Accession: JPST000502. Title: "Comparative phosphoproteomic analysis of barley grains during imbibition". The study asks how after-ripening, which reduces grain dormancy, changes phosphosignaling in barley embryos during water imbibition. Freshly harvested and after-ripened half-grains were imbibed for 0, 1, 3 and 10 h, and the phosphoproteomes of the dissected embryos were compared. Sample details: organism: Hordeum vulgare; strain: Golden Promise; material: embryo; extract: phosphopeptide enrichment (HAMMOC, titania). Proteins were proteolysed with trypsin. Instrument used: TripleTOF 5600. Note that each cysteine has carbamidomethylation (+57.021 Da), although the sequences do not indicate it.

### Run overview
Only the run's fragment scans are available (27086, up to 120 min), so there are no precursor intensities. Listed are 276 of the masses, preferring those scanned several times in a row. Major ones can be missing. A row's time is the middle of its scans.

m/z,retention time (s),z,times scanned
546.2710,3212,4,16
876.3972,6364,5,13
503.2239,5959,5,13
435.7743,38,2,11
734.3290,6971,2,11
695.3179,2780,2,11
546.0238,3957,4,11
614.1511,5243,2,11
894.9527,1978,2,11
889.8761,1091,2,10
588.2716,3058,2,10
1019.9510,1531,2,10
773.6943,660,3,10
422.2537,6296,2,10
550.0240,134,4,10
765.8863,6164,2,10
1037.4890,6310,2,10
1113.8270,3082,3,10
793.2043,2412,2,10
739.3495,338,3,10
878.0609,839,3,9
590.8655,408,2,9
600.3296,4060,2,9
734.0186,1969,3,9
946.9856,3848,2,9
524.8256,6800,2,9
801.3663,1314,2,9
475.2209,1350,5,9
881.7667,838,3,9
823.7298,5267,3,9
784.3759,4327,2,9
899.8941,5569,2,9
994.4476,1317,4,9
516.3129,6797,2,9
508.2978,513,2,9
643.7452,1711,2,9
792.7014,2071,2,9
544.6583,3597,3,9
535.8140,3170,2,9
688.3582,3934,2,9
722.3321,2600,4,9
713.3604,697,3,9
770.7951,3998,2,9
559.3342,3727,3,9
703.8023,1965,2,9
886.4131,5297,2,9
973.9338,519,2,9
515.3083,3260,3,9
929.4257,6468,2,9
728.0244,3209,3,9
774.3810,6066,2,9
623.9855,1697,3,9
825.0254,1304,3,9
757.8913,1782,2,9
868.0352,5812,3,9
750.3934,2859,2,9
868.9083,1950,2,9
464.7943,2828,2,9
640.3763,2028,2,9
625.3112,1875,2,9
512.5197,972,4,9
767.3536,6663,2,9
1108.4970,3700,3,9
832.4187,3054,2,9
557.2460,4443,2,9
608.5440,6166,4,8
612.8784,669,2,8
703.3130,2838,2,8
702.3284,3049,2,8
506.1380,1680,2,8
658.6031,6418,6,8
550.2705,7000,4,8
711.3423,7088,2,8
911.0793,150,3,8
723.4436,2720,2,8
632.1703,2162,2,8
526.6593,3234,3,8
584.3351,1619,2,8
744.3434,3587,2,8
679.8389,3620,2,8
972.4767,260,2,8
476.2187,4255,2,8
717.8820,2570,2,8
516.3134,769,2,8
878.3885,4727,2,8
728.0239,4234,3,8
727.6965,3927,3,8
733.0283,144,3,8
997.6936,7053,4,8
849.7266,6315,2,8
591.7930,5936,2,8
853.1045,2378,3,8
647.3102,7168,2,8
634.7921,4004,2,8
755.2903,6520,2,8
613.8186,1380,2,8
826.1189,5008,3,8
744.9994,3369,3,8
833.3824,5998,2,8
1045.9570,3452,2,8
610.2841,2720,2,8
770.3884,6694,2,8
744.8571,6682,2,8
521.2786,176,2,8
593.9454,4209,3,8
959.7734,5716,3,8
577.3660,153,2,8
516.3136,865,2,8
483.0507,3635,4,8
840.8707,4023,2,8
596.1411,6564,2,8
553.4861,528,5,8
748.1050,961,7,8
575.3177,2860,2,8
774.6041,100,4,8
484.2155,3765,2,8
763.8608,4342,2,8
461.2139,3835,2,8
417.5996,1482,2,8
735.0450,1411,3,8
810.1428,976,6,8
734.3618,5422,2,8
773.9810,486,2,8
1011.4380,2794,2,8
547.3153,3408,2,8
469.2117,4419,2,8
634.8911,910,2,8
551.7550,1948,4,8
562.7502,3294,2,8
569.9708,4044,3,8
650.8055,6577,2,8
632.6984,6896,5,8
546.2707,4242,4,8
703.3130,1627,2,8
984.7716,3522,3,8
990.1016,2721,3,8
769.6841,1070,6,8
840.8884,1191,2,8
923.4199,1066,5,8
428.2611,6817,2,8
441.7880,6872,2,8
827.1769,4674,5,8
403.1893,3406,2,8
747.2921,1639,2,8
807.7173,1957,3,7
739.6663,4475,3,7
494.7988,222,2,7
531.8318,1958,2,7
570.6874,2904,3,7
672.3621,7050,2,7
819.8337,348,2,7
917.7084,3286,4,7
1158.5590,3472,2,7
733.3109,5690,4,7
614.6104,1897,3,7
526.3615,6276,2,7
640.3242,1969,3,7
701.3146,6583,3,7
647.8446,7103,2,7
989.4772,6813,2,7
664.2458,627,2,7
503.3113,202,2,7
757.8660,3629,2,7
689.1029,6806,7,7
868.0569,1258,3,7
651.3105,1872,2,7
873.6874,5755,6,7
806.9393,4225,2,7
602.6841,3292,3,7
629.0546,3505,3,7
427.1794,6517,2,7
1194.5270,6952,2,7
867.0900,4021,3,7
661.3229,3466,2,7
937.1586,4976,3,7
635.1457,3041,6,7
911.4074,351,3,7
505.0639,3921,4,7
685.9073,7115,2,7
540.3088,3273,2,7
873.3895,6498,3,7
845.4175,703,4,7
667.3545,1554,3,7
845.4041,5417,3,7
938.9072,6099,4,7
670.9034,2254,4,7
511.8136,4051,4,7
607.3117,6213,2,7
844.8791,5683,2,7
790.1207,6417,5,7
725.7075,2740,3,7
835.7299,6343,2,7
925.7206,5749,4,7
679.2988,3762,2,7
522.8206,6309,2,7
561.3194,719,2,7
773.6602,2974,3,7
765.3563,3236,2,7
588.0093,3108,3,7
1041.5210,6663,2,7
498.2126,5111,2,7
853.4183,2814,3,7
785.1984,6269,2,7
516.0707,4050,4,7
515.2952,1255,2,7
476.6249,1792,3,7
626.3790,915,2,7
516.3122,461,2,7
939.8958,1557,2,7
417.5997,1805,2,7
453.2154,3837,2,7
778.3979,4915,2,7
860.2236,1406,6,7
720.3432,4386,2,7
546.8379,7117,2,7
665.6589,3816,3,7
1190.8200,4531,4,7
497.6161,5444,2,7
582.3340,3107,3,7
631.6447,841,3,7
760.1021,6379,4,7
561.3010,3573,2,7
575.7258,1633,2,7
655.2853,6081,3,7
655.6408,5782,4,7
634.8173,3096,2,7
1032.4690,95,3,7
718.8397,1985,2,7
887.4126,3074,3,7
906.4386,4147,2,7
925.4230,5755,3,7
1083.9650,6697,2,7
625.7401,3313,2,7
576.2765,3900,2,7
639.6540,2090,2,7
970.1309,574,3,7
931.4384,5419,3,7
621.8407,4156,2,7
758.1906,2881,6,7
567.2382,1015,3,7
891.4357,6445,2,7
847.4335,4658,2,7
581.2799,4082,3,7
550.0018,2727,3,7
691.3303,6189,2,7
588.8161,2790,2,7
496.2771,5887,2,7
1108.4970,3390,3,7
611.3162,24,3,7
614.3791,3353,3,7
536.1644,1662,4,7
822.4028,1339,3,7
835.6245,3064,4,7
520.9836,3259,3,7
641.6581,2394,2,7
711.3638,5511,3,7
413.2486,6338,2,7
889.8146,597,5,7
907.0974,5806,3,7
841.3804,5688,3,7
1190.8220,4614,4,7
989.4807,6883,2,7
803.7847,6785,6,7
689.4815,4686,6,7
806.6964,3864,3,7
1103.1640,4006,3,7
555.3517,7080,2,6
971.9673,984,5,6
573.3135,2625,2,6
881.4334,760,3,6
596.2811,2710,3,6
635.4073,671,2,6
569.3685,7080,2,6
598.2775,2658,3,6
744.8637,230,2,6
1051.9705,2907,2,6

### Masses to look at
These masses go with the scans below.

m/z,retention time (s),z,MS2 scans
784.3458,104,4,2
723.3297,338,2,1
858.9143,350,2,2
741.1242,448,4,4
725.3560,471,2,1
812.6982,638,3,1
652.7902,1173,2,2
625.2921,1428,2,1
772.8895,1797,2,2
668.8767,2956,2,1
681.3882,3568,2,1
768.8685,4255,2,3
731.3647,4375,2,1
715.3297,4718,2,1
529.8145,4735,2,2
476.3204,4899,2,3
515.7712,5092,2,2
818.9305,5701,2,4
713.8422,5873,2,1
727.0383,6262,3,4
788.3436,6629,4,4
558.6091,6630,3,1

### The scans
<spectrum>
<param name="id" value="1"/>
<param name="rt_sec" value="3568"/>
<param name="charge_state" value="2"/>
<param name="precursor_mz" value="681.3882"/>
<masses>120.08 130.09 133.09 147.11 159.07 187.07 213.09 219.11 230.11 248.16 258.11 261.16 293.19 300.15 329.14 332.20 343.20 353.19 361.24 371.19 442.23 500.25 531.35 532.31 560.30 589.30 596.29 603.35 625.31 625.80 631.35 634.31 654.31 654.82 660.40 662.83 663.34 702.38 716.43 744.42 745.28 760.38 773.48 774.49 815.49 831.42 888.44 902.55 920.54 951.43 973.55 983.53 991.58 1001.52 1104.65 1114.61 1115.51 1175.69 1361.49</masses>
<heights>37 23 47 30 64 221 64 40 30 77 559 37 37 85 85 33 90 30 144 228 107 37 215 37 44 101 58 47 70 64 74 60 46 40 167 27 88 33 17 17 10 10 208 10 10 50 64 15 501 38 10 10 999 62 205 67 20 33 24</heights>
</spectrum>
Explained peaks: 147.11 [y1], 248.16 [y2], 361.24 [y3], 531.35 [y5], 660.40 [y6], 773.48 [y7], 920.54 [y8], 991.58 [y9], 1104.65 [y10], 1175.69 [y11], 187.07 [b2], 258.11 [b3], 371.19 [b4], 442.23 [b5], 589.30 [b6], 702.38 [b7], 831.42 [b8], 888.44 [b9], 1001.52 [b10], 1114.61 [b11], 902.55 [y8-18], 983.53 [b10-18], 159.07 [a2], 230.11 [a3], 343.20 [a4], 219.11 [internal AF], 300.15 [internal LEG], 120.08 [F immonium]
Peptide call: DAAIAFLEGIITK (confident)

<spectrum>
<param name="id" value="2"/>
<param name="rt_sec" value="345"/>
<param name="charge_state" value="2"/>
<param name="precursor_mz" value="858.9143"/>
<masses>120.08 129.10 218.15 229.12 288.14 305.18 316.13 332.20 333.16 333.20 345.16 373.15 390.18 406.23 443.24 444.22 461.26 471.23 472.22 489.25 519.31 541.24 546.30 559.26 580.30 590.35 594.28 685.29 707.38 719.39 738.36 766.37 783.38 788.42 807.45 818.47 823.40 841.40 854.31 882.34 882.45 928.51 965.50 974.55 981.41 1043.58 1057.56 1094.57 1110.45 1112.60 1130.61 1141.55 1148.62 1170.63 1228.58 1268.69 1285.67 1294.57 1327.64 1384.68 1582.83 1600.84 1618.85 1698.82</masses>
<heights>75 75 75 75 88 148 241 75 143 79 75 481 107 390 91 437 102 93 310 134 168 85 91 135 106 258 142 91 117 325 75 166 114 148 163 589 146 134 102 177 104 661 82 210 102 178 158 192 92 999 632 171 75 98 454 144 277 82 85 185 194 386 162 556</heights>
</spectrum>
Explained peaks: 218.15 [y2], 305.18 [y3], 406.23 [y4], 519.31 [y5], 590.35 [y6], 719.39 [y7], 818.47 [y8], 974.55 [y10], 1141.55 [y11], 1228.58 [y12], 1327.64 [y13], 1384.68 [y14], 766.37 [y15^2], 333.16 [b3], 390.18 [b4], 489.25 [b5], 129.10 [y1-18], 1043.58 [y11-98], 1130.61 [y12-98], 316.13 [b3-17], 373.15 [b4-17], 471.23 [b5-18], 472.22 [b5-17], 882.34 [b9-17], 981.41 [b10-17], 1110.45 [b11-17], 1294.57 [b13-17], 229.12 [internal VE], 120.08 [F immonium]
Peptide call: QGFGVSS[Phospho]GVVEAITSAK (confident)

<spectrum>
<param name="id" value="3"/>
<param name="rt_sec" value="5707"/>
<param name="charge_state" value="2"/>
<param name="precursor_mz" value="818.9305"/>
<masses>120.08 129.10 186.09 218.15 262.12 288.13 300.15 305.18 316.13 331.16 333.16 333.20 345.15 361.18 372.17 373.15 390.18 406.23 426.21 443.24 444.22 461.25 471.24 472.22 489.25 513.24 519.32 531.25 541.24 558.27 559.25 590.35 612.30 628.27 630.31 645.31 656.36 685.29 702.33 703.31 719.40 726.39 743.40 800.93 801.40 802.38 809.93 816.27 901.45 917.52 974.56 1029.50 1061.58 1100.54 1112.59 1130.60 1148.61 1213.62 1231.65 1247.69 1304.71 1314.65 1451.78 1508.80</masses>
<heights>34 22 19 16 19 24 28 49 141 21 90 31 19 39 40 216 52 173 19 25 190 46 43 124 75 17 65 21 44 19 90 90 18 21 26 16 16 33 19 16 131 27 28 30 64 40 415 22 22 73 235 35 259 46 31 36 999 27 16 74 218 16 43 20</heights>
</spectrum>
Compared with scan 2, the neutral mass is about 79.97 Da lighter. Recurring here: scan 2's b5, y2, y3, y4, y5, y6, y7 and y10. Shifted by that mass, divided by the ion's charge: scan 2's y11 to 1061.58, y12 to 1148.61, y13 to 1247.69, y14 to 1304.71, y15^2 to 726.39.
Explained peaks: 218.15 [y2], 305.18 [y3], 406.23 [y4], 519.32 [y5], 590.35 [y6], 719.40 [y7], 917.52 [y9], 974.56 [y10], 1061.58 [y11], 1148.61 [y12], 1247.69 [y13], 1304.71 [y14], 1451.78 [y15], 726.39 [y15^2], 1508.80 [y16], 186.09 [b2], 333.16 [b3], 390.18 [b4], 489.25 [b5], 1231.65 [b13], 129.10 [y1-18], 1130.60 [y12-18], 316.13 [b3-17], 372.17 [b4-18], 373.15 [b4-17], 471.24 [b5-18], 472.22 [b5-17], 558.27 [b6-18], 559.25 [b6-17], 645.31 [b7-18], 702.33 [b8-18], 703.31 [b8-17], 801.40 [b9-18], 802.38 [b9-17], 901.45 [b10-17], 1029.50 [b11-18], 1100.54 [b12-18], 1213.62 [b13-18], 1314.65 [b14-18], 461.25 [a5], 809.93 [prec-18^2], 262.12 [internal GFG], 300.15 [internal VEA], 331.16 [internal GVSS], 120.08 [F immonium]
Peptide call: QGFGVSSGVVEAITSAK (confident)

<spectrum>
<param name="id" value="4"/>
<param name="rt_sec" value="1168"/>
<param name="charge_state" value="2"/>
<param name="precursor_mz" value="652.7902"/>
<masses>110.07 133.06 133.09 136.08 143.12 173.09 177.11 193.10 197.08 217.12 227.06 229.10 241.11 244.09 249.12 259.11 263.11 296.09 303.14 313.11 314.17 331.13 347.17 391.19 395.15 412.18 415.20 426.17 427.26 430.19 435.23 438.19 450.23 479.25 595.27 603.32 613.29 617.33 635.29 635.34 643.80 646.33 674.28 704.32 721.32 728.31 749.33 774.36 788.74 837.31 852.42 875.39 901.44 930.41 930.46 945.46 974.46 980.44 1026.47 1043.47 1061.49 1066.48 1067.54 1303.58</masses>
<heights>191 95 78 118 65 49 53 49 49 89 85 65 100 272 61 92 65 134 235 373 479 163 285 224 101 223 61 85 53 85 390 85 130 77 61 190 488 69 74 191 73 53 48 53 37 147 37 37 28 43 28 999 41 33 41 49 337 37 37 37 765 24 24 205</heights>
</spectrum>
Explained peaks: 450.23 [y4], 613.29 [y5], 728.31 [y6], 875.39 [y7], 438.19 [y7^2], 974.46 [y8], 1061.49 [y9], 595.27 [y10^2], 244.09 [b2], 331.13 [b3], 430.19 [b4], 1043.47 [y9-18], 227.06 [b2-17], 313.11 [b3-18], 412.18 [b4-18], 674.28 [b6-18], 643.80 [prec-18^2]
Peptide call: DQSVFDYSTSR (confident)

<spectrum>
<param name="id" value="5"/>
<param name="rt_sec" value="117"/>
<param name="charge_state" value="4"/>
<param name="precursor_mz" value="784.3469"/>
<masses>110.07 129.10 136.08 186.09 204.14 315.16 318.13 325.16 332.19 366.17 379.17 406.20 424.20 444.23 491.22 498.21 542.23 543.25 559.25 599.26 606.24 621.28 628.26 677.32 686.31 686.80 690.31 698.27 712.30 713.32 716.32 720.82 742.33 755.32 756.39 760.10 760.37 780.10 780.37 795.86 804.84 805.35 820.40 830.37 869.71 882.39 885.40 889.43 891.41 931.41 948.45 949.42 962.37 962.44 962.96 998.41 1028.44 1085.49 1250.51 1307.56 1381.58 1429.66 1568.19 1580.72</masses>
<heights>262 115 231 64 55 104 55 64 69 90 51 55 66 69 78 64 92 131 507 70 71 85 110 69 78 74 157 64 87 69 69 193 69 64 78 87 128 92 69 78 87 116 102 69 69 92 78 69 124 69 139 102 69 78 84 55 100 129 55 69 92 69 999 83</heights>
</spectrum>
Explained peaks: 204.14 [y2], 332.19 [y3], 891.41 [y8], 1085.49 [y10], 543.25 [y10^2], 882.39 [y16^2], 444.23 [b4], 559.25 [b5], 686.31 [b12^2], 315.16 [y3-17], 931.41 [y9-17], 542.23 [b5-17], 720.82 [b13-98^2], 804.84 [b15-98^2], 780.10 [prec-17^4], 110.07 [H immonium]
Peptide call: RSAEDMPPRDSES[Phospho]PAPVFHGEDDTVQGK (probable)

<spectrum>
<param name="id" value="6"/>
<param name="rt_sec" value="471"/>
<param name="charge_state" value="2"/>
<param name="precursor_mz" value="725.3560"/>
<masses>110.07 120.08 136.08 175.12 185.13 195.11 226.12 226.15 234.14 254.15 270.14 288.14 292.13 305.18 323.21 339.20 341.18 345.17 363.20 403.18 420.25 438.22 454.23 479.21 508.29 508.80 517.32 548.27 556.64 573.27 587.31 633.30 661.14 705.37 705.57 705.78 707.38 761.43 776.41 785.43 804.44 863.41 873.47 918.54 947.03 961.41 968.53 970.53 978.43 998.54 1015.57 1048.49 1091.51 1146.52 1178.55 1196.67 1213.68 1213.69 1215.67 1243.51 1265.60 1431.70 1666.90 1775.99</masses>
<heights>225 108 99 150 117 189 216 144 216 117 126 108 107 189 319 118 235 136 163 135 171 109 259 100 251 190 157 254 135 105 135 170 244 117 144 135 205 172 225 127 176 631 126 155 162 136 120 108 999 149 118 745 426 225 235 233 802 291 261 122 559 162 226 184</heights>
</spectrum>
Explained peaks: 234.14 [y2], 305.18 [y3], 548.27 [y5], 863.41 [y8], 978.43 [y9], 1091.51 [y10], 1178.55 [y11], 1265.60 [y12], 633.30 [y12^2], 185.13 [b2], 587.31 [b6], 961.41 [y9-17], 254.15 [b3-18], 341.18 [b4-18]
Peptide call: LASSIDSDINEASK (confident)

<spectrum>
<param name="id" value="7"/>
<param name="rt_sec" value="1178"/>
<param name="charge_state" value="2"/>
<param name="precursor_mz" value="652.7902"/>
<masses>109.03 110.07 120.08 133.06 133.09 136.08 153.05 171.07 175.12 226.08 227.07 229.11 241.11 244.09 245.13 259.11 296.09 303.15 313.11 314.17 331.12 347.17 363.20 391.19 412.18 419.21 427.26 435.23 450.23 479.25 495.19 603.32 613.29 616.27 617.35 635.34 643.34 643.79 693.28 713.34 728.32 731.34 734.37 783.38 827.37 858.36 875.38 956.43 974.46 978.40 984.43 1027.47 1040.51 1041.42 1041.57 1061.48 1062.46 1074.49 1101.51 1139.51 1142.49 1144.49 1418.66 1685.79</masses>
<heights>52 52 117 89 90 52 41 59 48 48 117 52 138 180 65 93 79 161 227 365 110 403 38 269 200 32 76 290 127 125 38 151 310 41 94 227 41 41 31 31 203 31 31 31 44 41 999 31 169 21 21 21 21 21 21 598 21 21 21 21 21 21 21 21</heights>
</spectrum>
Same precursor as scan 4 and at about the same time. Recurring here: scan 4's b2, b3, y4, y5, y6, y7, y8 and y9.
Explained peaks: 175.12 [y1], 363.20 [y3], 450.23 [y4], 613.29 [y5], 728.32 [y6], 875.38 [y7], 974.46 [y8], 1061.48 [y9], 244.09 [b2], 331.12 [b3], 858.36 [y7-17], 226.08 [b2-18], 313.11 [b3-18], 412.18 [b4-18], 120.08 [F immonium], 136.08 [Y immonium]
Peptide call: DQSVFDYSTSR (confident)

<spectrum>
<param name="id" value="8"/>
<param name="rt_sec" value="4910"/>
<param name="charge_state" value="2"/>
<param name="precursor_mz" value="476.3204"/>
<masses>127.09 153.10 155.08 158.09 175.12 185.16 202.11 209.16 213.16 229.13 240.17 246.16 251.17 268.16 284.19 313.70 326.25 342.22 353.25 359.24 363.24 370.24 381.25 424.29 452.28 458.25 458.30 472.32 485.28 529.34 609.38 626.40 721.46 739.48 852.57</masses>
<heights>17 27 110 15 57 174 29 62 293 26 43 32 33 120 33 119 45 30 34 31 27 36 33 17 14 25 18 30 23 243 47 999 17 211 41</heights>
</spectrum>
Explained peaks: 175.12 [y1], 246.16 [y2], 359.24 [y3], 472.32 [y4], 529.34 [y5], 626.40 [y6], 313.70 [y6^2], 739.48 [y7], 370.24 [y7^2], 852.57 [y8], 213.16 [b2], 326.25 [b3], 158.09 [y1-17], 229.13 [y2-17], 342.22 [y3-17], 609.38 [y6-17], 185.16 [a2], 155.08 [internal PG], 268.16 [internal LPG], 381.25 [internal LLPG]
Peptide call: VLLPGILAR (confident)

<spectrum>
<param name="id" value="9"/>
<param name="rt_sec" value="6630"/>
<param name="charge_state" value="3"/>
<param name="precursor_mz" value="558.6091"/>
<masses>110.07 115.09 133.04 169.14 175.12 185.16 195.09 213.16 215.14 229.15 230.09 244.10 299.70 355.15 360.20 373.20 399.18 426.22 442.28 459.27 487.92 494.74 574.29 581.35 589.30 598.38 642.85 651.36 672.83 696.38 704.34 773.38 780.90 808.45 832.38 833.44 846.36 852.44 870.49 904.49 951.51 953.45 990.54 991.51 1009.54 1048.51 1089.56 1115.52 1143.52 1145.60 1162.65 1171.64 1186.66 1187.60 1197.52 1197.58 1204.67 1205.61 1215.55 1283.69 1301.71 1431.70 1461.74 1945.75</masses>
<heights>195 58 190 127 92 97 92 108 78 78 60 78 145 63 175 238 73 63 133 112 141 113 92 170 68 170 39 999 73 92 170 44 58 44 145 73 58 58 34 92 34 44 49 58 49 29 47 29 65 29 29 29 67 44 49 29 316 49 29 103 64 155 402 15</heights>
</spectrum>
Explained peaks: 175.12 [y1], 360.20 [y4], 459.27 [y5], 574.29 [y6], 832.38 [y8], 494.74 [y9^2], 672.83 [y12^2], 1431.70 [y13], 1215.55 [b10], 1197.52 [b10-18], 215.14 [a2]
Peptide call: EISNEIREEDVAGGR (confident)

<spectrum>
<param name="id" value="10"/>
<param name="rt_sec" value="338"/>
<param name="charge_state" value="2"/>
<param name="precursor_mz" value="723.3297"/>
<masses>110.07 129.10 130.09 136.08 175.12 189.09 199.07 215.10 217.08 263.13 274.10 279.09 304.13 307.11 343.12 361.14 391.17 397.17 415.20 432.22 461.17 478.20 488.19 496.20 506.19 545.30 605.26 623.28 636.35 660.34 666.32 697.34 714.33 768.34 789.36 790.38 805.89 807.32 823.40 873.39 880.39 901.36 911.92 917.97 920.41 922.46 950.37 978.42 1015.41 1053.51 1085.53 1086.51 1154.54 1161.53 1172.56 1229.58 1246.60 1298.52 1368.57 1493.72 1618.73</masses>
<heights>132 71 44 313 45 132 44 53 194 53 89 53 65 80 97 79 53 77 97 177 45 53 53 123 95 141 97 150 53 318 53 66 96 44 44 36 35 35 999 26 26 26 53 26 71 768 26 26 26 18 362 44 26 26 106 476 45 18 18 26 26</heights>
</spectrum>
Explained peaks: 432.22 [y4], 545.30 [y5], 660.34 [y6], 823.40 [y7], 922.46 [y8], 1085.53 [y9], 1172.56 [y10], 1229.58 [y11], 217.08 [b2], 274.10 [b3], 901.36 [b8], 130.09 [y1-17], 415.20 [y4-17], 199.07 [b2-18], 506.19 [b5-18], 605.26 [b6-18], 714.33 [prec-18^2], 136.08 [Y immonium]
Peptide call: SEGSYVYDINGNK (confident)

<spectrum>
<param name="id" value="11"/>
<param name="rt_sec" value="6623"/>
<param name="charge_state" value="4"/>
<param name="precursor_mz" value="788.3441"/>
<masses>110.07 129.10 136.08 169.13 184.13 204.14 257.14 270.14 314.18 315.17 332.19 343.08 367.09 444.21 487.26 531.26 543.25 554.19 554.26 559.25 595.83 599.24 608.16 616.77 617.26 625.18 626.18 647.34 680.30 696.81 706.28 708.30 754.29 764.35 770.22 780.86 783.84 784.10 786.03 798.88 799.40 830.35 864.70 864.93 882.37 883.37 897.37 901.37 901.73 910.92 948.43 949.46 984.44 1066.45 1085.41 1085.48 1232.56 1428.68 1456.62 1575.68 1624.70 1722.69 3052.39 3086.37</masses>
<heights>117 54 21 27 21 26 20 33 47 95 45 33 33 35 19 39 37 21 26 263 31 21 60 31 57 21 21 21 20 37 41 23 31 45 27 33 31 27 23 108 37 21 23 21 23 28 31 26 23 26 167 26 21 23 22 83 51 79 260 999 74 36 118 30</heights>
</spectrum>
Relative to scan 5, this peptide measures about 15.99 Da heavier. The peaks in common include scan 5's b5, y3, y10, y10^2 and y16^2.
Explained peaks: 332.19 [y3], 647.34 [y6], 948.43 [y9], 1085.48 [y10], 543.25 [y10^2], 1232.56 [y11], 616.77 [y11^2], 1428.68 [y13], 798.88 [y15^2], 882.37 [y16^2], 864.70 [y23^3], 559.25 [b5], 706.28 [b6], 1722.69 [b15], 314.18 [y3-18], 315.17 [y3-17], 883.37 [b8-17], 1456.62 [b13-98], 1624.70 [b15-98], 901.37 [b16-18^2], 910.92 [b17-98^2], 984.44 [b18-98^2], 531.26 [a5], 783.84 [prec-18^4], 1575.68 [prec^2], 444.21 [internal DTVQ], 110.07 [H immonium]
Peptide call: RSAEDM[Oxidation]PPRDSES[Phospho]PAPVFHGEDDTVQGK (likely); else RSAEDM[Oxidation]PPRDS[Phospho]ESPAPVFHGEDDTVQGK (unlikely)

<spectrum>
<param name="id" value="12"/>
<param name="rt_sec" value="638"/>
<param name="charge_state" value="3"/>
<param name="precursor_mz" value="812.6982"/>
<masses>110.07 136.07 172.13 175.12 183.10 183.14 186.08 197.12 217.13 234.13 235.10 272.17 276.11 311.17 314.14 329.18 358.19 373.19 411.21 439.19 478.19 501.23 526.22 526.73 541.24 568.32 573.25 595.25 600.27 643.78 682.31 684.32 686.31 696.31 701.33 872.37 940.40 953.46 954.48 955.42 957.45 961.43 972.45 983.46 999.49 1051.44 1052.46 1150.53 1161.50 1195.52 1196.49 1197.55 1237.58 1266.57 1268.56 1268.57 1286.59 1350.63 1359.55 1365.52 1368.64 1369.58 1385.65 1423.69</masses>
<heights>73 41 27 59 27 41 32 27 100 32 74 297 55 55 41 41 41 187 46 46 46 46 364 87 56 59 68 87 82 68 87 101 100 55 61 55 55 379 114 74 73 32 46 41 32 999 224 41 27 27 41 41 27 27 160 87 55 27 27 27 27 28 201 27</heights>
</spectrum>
Explained peaks: 175.12 [y1], 272.17 [y2], 595.25 [y5], 1051.44 [y9], 526.22 [y9^2], 1150.53 [y10], 701.33 [b6], 957.45 [b9], 1286.59 [b12], 1385.65 [b13], 568.32 [y6-98], 953.46 [y9-98], 940.40 [b9-17], 1268.56 [b12-18], 1368.64 [b13-17], 373.19 [internal PFQ]
Peptide call: EAPFQQGQANQSVPCQAAAT[Phospho]PR (probable)

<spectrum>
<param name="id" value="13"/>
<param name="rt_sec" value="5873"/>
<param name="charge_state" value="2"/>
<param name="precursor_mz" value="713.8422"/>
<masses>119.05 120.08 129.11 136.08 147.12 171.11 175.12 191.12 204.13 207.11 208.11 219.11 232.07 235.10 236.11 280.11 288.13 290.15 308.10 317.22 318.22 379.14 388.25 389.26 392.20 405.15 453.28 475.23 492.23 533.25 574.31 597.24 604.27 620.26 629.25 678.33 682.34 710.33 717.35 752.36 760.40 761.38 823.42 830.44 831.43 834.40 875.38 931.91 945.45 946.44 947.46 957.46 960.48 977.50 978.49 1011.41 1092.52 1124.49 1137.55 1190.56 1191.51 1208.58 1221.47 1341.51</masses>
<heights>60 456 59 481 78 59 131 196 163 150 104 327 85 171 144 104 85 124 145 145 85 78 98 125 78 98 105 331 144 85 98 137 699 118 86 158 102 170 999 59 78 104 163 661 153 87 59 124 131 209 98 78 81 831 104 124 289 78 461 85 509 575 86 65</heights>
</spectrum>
Explained peaks: 175.12 [y1], 475.23 [y4], 604.27 [y5], 717.35 [y6], 830.44 [y7], 977.50 [y8], 1208.58 [y10], 678.33 [y11^2], 219.11 [b2], 290.15 [b3], 597.24 [b5], 710.33 [b6], 823.42 [b7], 1137.55 [b10], 960.48 [y8-17], 1190.56 [y10-18], 191.12 [a2], 682.34 [a6], 379.14 [internal FAC], 492.23 [internal ACFL], 120.08 [F immonium]
Peptide call: AFACFLLENADR (confident)

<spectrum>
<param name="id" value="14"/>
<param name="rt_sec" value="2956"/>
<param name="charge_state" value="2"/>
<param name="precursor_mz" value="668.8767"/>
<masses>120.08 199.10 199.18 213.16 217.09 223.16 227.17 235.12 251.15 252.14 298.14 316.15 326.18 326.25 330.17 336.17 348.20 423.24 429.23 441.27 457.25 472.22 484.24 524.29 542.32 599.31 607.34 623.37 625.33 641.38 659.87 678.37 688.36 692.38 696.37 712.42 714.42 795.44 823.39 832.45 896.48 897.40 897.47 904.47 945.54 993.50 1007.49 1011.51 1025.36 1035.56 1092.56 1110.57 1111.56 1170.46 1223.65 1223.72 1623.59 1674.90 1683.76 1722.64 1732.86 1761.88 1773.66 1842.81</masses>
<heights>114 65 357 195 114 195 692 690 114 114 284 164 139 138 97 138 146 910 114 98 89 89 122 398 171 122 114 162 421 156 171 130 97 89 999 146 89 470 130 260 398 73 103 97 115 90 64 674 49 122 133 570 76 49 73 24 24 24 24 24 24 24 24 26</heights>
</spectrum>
Explained peaks: 326.18 [y3], 423.24 [y4], 625.33 [y6], 696.37 [y7], 795.44 [y8], 896.48 [y9], 1011.51 [y10], 1110.57 [y11], 1223.65 [y12], 227.17 [b2], 441.27 [b4], 542.32 [b5], 641.38 [b6], 712.42 [b7], 993.50 [y10-18], 1092.56 [y11-18], 623.37 [b6-18], 199.18 [a2], 659.87 [prec-18^2], 213.16 [internal LV], 223.16 [internal HI-28], 235.12 [internal PH], 251.15 [internal HI], 336.17 [internal TPH], 429.23 [internal LVDT]
Peptide call: ILVDTVATTPHIG (confident)

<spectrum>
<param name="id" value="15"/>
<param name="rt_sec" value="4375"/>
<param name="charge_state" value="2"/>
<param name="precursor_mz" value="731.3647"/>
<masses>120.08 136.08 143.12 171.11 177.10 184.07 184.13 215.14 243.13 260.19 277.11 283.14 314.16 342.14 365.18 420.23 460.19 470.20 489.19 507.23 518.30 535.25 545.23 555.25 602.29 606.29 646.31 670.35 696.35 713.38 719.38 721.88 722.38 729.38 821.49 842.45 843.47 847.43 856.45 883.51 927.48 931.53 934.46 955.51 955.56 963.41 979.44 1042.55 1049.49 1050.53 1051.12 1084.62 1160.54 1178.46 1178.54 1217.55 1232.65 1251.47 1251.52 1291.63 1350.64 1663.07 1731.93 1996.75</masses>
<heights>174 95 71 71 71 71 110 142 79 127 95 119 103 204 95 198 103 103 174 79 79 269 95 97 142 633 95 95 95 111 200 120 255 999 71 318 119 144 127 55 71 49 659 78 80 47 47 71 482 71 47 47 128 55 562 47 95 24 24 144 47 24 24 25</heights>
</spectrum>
Explained peaks: 260.19 [y2], 420.23 [y3], 535.25 [y4], 606.29 [y5], 719.38 [y6], 847.43 [y7], 934.46 [y8], 1049.49 [y9], 1178.54 [y10], 1291.63 [y11], 646.31 [y11^2], 856.45 [b8], 927.48 [b9], 1160.54 [y10-18], 143.12 [a2], 460.19 [internal IADC]
Peptide call: GLLEDSQIADCLK (confident)

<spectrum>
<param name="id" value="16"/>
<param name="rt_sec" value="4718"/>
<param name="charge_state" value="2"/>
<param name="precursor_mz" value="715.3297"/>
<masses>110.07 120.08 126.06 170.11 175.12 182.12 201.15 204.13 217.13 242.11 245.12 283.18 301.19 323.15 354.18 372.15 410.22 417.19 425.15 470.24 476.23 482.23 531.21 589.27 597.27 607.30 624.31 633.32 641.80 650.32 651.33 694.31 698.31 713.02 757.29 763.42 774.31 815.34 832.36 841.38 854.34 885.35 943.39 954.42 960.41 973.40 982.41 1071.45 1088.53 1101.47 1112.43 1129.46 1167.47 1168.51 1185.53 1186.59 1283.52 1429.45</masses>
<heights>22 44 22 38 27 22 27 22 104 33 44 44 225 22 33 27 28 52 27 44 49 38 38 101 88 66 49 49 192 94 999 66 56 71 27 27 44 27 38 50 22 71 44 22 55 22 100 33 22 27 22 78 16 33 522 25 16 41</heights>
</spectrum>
Explained peaks: 204.13 [y2], 301.19 [y3], 589.27 [y5], 832.36 [y7], 960.41 [y8], 1185.53 [y10], 641.80 [y11^2], 245.12 [b2], 470.24 [b4], 841.38 [b7], 1129.46 [b9], 283.18 [y3-18], 815.34 [y7-17], 943.39 [y8-17], 1071.45 [y9-17], 1168.51 [y10-17], 1112.43 [b9-17], 217.13 [a2], 1101.47 [a9], 354.18 [internal PQQ], 372.15 [internal QQD], 694.31 [internal PPQQQD], 757.29 [internal PQQQDC], 120.08 [F immonium]
Peptide call: FPPQQQDCQPGK (confident)

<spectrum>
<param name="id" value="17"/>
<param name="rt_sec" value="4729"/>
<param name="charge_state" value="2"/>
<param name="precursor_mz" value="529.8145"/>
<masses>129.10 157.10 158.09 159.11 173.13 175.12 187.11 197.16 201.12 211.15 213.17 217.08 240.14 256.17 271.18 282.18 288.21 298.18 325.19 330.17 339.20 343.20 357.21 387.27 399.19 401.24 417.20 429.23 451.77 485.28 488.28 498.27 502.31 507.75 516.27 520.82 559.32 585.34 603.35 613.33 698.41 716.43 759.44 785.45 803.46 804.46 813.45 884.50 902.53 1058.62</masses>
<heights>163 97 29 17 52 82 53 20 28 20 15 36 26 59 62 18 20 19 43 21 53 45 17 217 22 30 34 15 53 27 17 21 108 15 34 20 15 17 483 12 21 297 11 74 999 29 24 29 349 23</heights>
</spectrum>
Explained peaks: 175.12 [y1], 288.21 [y2], 387.27 [y3], 502.31 [y4], 603.35 [y5], 716.43 [y6], 803.46 [y7], 902.53 [y8], 451.77 [y8^2], 157.10 [b2], 256.17 [b3], 343.20 [b4], 884.50 [b9], 158.09 [y1-17], 271.18 [y2-17], 485.28 [y4-17], 585.34 [y5-18], 698.41 [y6-18], 785.45 [y7-18], 325.19 [b4-18], 129.10 [a2], 1058.62 [prec], 159.11 [internal VS-28], 173.13 [internal SL-28], 187.11 [internal VS], 201.12 [internal SL], 217.08 [internal TD], 330.17 [internal LTD], 429.23 [internal LTDV]
Peptide call: GVVSLTDVLR (confident)

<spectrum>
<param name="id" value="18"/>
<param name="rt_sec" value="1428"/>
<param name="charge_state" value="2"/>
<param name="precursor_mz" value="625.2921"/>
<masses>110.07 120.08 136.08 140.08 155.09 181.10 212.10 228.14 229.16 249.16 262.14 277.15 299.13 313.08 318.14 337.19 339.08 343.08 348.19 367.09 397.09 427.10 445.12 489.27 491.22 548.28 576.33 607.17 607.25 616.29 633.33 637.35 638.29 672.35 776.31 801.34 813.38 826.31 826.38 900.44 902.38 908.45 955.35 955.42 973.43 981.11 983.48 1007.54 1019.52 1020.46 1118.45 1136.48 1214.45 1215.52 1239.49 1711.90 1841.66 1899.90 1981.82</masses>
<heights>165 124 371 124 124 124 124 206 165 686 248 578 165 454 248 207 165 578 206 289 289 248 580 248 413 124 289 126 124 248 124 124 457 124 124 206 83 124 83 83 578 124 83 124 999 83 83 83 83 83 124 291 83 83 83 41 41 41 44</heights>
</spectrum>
Explained peaks: 262.14 [y2], 638.29 [y6], 801.34 [y7], 902.38 [y8], 973.43 [y9], 1136.48 [y10], 277.15 [b2], 348.19 [b3], 955.42 [y9-18], 249.16 [a2], 616.29 [prec-18^2], 120.08 [F immonium], 136.08 [Y immonium]
Peptide call: IYATYFGGDDK (confident)

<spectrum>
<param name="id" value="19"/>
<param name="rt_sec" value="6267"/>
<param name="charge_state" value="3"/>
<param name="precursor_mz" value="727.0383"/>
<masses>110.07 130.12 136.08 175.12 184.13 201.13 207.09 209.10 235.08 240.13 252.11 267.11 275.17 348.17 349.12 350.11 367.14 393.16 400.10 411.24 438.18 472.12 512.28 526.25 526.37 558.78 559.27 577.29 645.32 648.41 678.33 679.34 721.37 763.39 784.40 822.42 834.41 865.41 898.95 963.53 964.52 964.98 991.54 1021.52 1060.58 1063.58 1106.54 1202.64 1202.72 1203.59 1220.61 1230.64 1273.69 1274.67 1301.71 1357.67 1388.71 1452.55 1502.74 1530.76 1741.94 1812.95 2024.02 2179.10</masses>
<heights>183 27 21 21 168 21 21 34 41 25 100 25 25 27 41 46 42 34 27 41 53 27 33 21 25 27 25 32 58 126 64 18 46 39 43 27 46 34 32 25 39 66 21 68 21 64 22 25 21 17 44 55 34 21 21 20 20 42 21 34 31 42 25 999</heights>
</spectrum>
Explained peaks: 512.28 [y4], 1063.58 [y11], 1741.94 [y18], 1812.95 [y19], 1021.52 [y21^2], 252.11 [b2], 367.14 [b3], 438.18 [b4], 1357.67 [b14], 679.34 [b14^2], 763.39 [b16^2], 834.41 [b18^2], 2024.02 [y21-18], 235.08 [b2-17], 349.12 [b3-18], 350.11 [b3-17], 721.37 [prec-17^3], 2179.10 [prec], 240.13 [internal APA], 110.07 [H immonium]
Peptide call: HNDAPGVRPGDLGAPAAAHEVK (probable)

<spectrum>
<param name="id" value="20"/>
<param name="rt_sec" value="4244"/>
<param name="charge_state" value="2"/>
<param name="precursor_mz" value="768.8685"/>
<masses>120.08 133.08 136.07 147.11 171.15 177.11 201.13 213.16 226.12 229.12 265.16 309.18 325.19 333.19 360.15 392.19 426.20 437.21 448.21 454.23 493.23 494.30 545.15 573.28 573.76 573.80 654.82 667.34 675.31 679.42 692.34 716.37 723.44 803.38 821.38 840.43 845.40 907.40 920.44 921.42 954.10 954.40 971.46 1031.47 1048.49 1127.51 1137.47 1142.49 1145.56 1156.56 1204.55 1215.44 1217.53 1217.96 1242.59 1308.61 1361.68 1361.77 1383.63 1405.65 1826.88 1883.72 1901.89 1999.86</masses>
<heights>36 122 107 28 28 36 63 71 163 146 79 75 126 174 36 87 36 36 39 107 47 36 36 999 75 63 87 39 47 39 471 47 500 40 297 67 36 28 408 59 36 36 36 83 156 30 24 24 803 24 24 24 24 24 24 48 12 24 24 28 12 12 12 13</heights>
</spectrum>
Explained peaks: 333.19 [y3], 692.34 [y6], 821.38 [y7], 920.44 [y8], 1048.49 [y9], 1145.56 [y10], 573.28 [y10^2], 1308.61 [y11], 654.82 [y11^2], 229.12 [b2], 392.19 [b3], 716.37 [b6], 845.40 [b7], 1204.55 [b10], 675.31 [y6-17], 803.38 [y7-18], 1031.47 [y9-17], 201.13 [a2], 325.19 [internal PQV], 120.08 [F immonium], 136.07 [Y immonium]
Peptide call: DLYPQVEPFDTGR (confident)

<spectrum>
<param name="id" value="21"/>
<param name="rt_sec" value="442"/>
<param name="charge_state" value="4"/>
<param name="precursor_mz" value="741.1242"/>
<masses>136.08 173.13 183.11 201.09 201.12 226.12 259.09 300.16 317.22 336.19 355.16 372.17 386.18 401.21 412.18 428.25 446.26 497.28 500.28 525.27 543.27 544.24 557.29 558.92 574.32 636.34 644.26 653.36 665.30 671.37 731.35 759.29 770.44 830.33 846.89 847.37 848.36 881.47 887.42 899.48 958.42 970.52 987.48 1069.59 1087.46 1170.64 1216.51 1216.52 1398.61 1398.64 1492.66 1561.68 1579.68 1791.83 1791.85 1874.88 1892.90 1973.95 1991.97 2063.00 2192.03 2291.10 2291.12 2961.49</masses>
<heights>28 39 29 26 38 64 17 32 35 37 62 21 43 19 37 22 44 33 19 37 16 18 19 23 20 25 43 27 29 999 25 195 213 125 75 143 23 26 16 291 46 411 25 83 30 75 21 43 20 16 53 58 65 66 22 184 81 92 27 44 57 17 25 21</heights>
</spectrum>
Explained peaks: 317.22 [y3], 446.26 [y4], 574.32 [y5], 671.37 [y6], 336.19 [y6^2], 770.44 [y7], 899.48 [y8], 970.52 [y9], 1069.59 [y10], 1170.64 [y11], 136.08 [b2^2], 386.18 [b3], 644.26 [b5], 759.29 [b6], 830.33 [b7], 958.42 [b8], 1087.46 [b9], 544.24 [b9^2], 1216.51 [b10], 665.30 [b11^2], 1492.66 [b12], 1579.68 [b13], 846.89 [b14^2], 1791.83 [b15], 1892.90 [b16], 1991.97 [b17], 2063.00 [b18], 2192.03 [b19], 731.35 [b19^3], 2291.10 [b20], 428.25 [y4-18], 557.29 [y5-17], 653.36 [y6-18], 881.47 [y8-18], 1561.68 [b13-18], 887.42 [b15-18^2], 1874.88 [b16-18], 1973.95 [b17-18], 987.48 [b17-18^2], 173.13 [internal SL-28], 183.11 [internal SL-18], 201.09 [internal AE], 201.12 [internal SL], 226.12 [internal PQ], 259.09 [internal EE], 300.16 [internal VAE], 355.16 [internal PQE], 372.17 [internal EEL], 412.18 [internal PQEG], 525.27 [internal PQEGL]
Peptide call: RNDEEDAKEELYSLVTVAEVPQEGLK (confident)

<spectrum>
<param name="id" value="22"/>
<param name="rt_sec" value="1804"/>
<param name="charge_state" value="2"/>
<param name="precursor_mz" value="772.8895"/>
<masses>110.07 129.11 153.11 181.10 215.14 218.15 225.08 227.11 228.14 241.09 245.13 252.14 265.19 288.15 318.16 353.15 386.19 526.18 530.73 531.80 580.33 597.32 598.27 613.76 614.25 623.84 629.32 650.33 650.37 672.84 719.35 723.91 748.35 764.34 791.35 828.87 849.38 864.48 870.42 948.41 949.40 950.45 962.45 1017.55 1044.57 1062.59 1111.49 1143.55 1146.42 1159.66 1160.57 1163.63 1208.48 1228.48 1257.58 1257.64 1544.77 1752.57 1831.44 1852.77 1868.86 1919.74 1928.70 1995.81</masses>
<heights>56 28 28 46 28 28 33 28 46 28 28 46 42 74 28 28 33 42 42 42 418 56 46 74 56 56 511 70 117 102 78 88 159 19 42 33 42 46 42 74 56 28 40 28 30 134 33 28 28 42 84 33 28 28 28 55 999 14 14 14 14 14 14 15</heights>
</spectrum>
Explained peaks: 748.35 [y6], 849.38 [y7], 962.45 [y8], 1160.57 [y10], 1257.64 [y11], 629.32 [y11^2], 672.84 [y12^2], 288.15 [b3], 650.37 [y6-98], 864.48 [y8-98], 1062.59 [y10-98], 1143.55 [y10-17], 531.80 [y10-98^2], 1159.66 [y11-98], 580.33 [y11-98^2], 623.84 [y12-98^2], 1163.63 [b12-98], 723.91 [prec-98^2], 1544.77 [prec], 597.32 [internal PTLTPS], 110.07 [H immonium]
Peptide call: SLSPPTLTPSIS[Phospho]HK (likely); else SLSPPTLTPS[Phospho]ISHK (unlikely)

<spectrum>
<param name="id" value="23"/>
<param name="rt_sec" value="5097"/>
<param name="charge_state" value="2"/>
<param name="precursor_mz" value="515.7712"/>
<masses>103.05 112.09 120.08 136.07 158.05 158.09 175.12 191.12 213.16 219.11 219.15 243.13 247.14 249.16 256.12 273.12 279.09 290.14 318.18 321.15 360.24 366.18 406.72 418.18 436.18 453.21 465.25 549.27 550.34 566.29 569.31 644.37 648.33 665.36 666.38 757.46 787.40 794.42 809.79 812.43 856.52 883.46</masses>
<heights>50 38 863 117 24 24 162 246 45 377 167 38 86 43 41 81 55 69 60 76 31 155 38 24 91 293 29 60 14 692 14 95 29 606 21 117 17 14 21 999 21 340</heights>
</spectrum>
Explained peaks: 175.12 [y1], 290.14 [y2], 453.21 [y3], 566.29 [y4], 665.36 [y5], 812.43 [y6], 406.72 [y6^2], 883.46 [y7], 219.11 [b2], 366.18 [b3], 465.25 [b4], 273.12 [y2-17], 436.18 [y3-17], 549.27 [y4-17], 648.33 [y5-17], 794.42 [y6-18], 191.12 [a2], 318.18 [internal AFV], 120.08 [F immonium], 136.07 [Y immonium]
Peptide call: FAFVLYDR (confident)

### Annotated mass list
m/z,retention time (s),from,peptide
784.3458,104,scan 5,RSAEDMPPRDSES[Phospho]PAPVFHGEDDTVQGK
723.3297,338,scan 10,SEGSYVYDINGNK
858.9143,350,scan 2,QGFGVSS[Phospho]GVVEAITSAK
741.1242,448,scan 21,RNDEEDAKEELYSLVTVAEVPQEGLK
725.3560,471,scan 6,LASSIDSDINEASK
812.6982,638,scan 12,EAPFQQGQANQSVPCQAAAT[Phospho]PR
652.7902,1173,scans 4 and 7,DQSVFDYSTSR
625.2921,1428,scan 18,IYATYFGGDDK
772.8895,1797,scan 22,SLSPPTLTPSIS[Phospho]HK (site uncertain)
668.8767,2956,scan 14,ILVDTVATTPHIG
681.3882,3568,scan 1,DAAIAFLEGIITK
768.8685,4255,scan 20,DLYPQVEPFDTGR
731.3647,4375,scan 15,GLLEDSQIADCLK
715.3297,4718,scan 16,FPPQQQDCQPGK
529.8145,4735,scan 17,GVVSLTDVLR
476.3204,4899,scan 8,VLLPGILAR
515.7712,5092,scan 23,FAFVLYDR
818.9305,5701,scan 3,QGFGVSSGVVEAITSAK
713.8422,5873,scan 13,AFACFLLENADR
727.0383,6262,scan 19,HNDAPGVRPGDLGAPAAAHEVK
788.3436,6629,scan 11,RSAEDM[Oxidation]PPRDSES[Phospho]PAPVFHGEDDTVQGK (site uncertain)
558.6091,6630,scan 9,EISNEIREEDVAGGR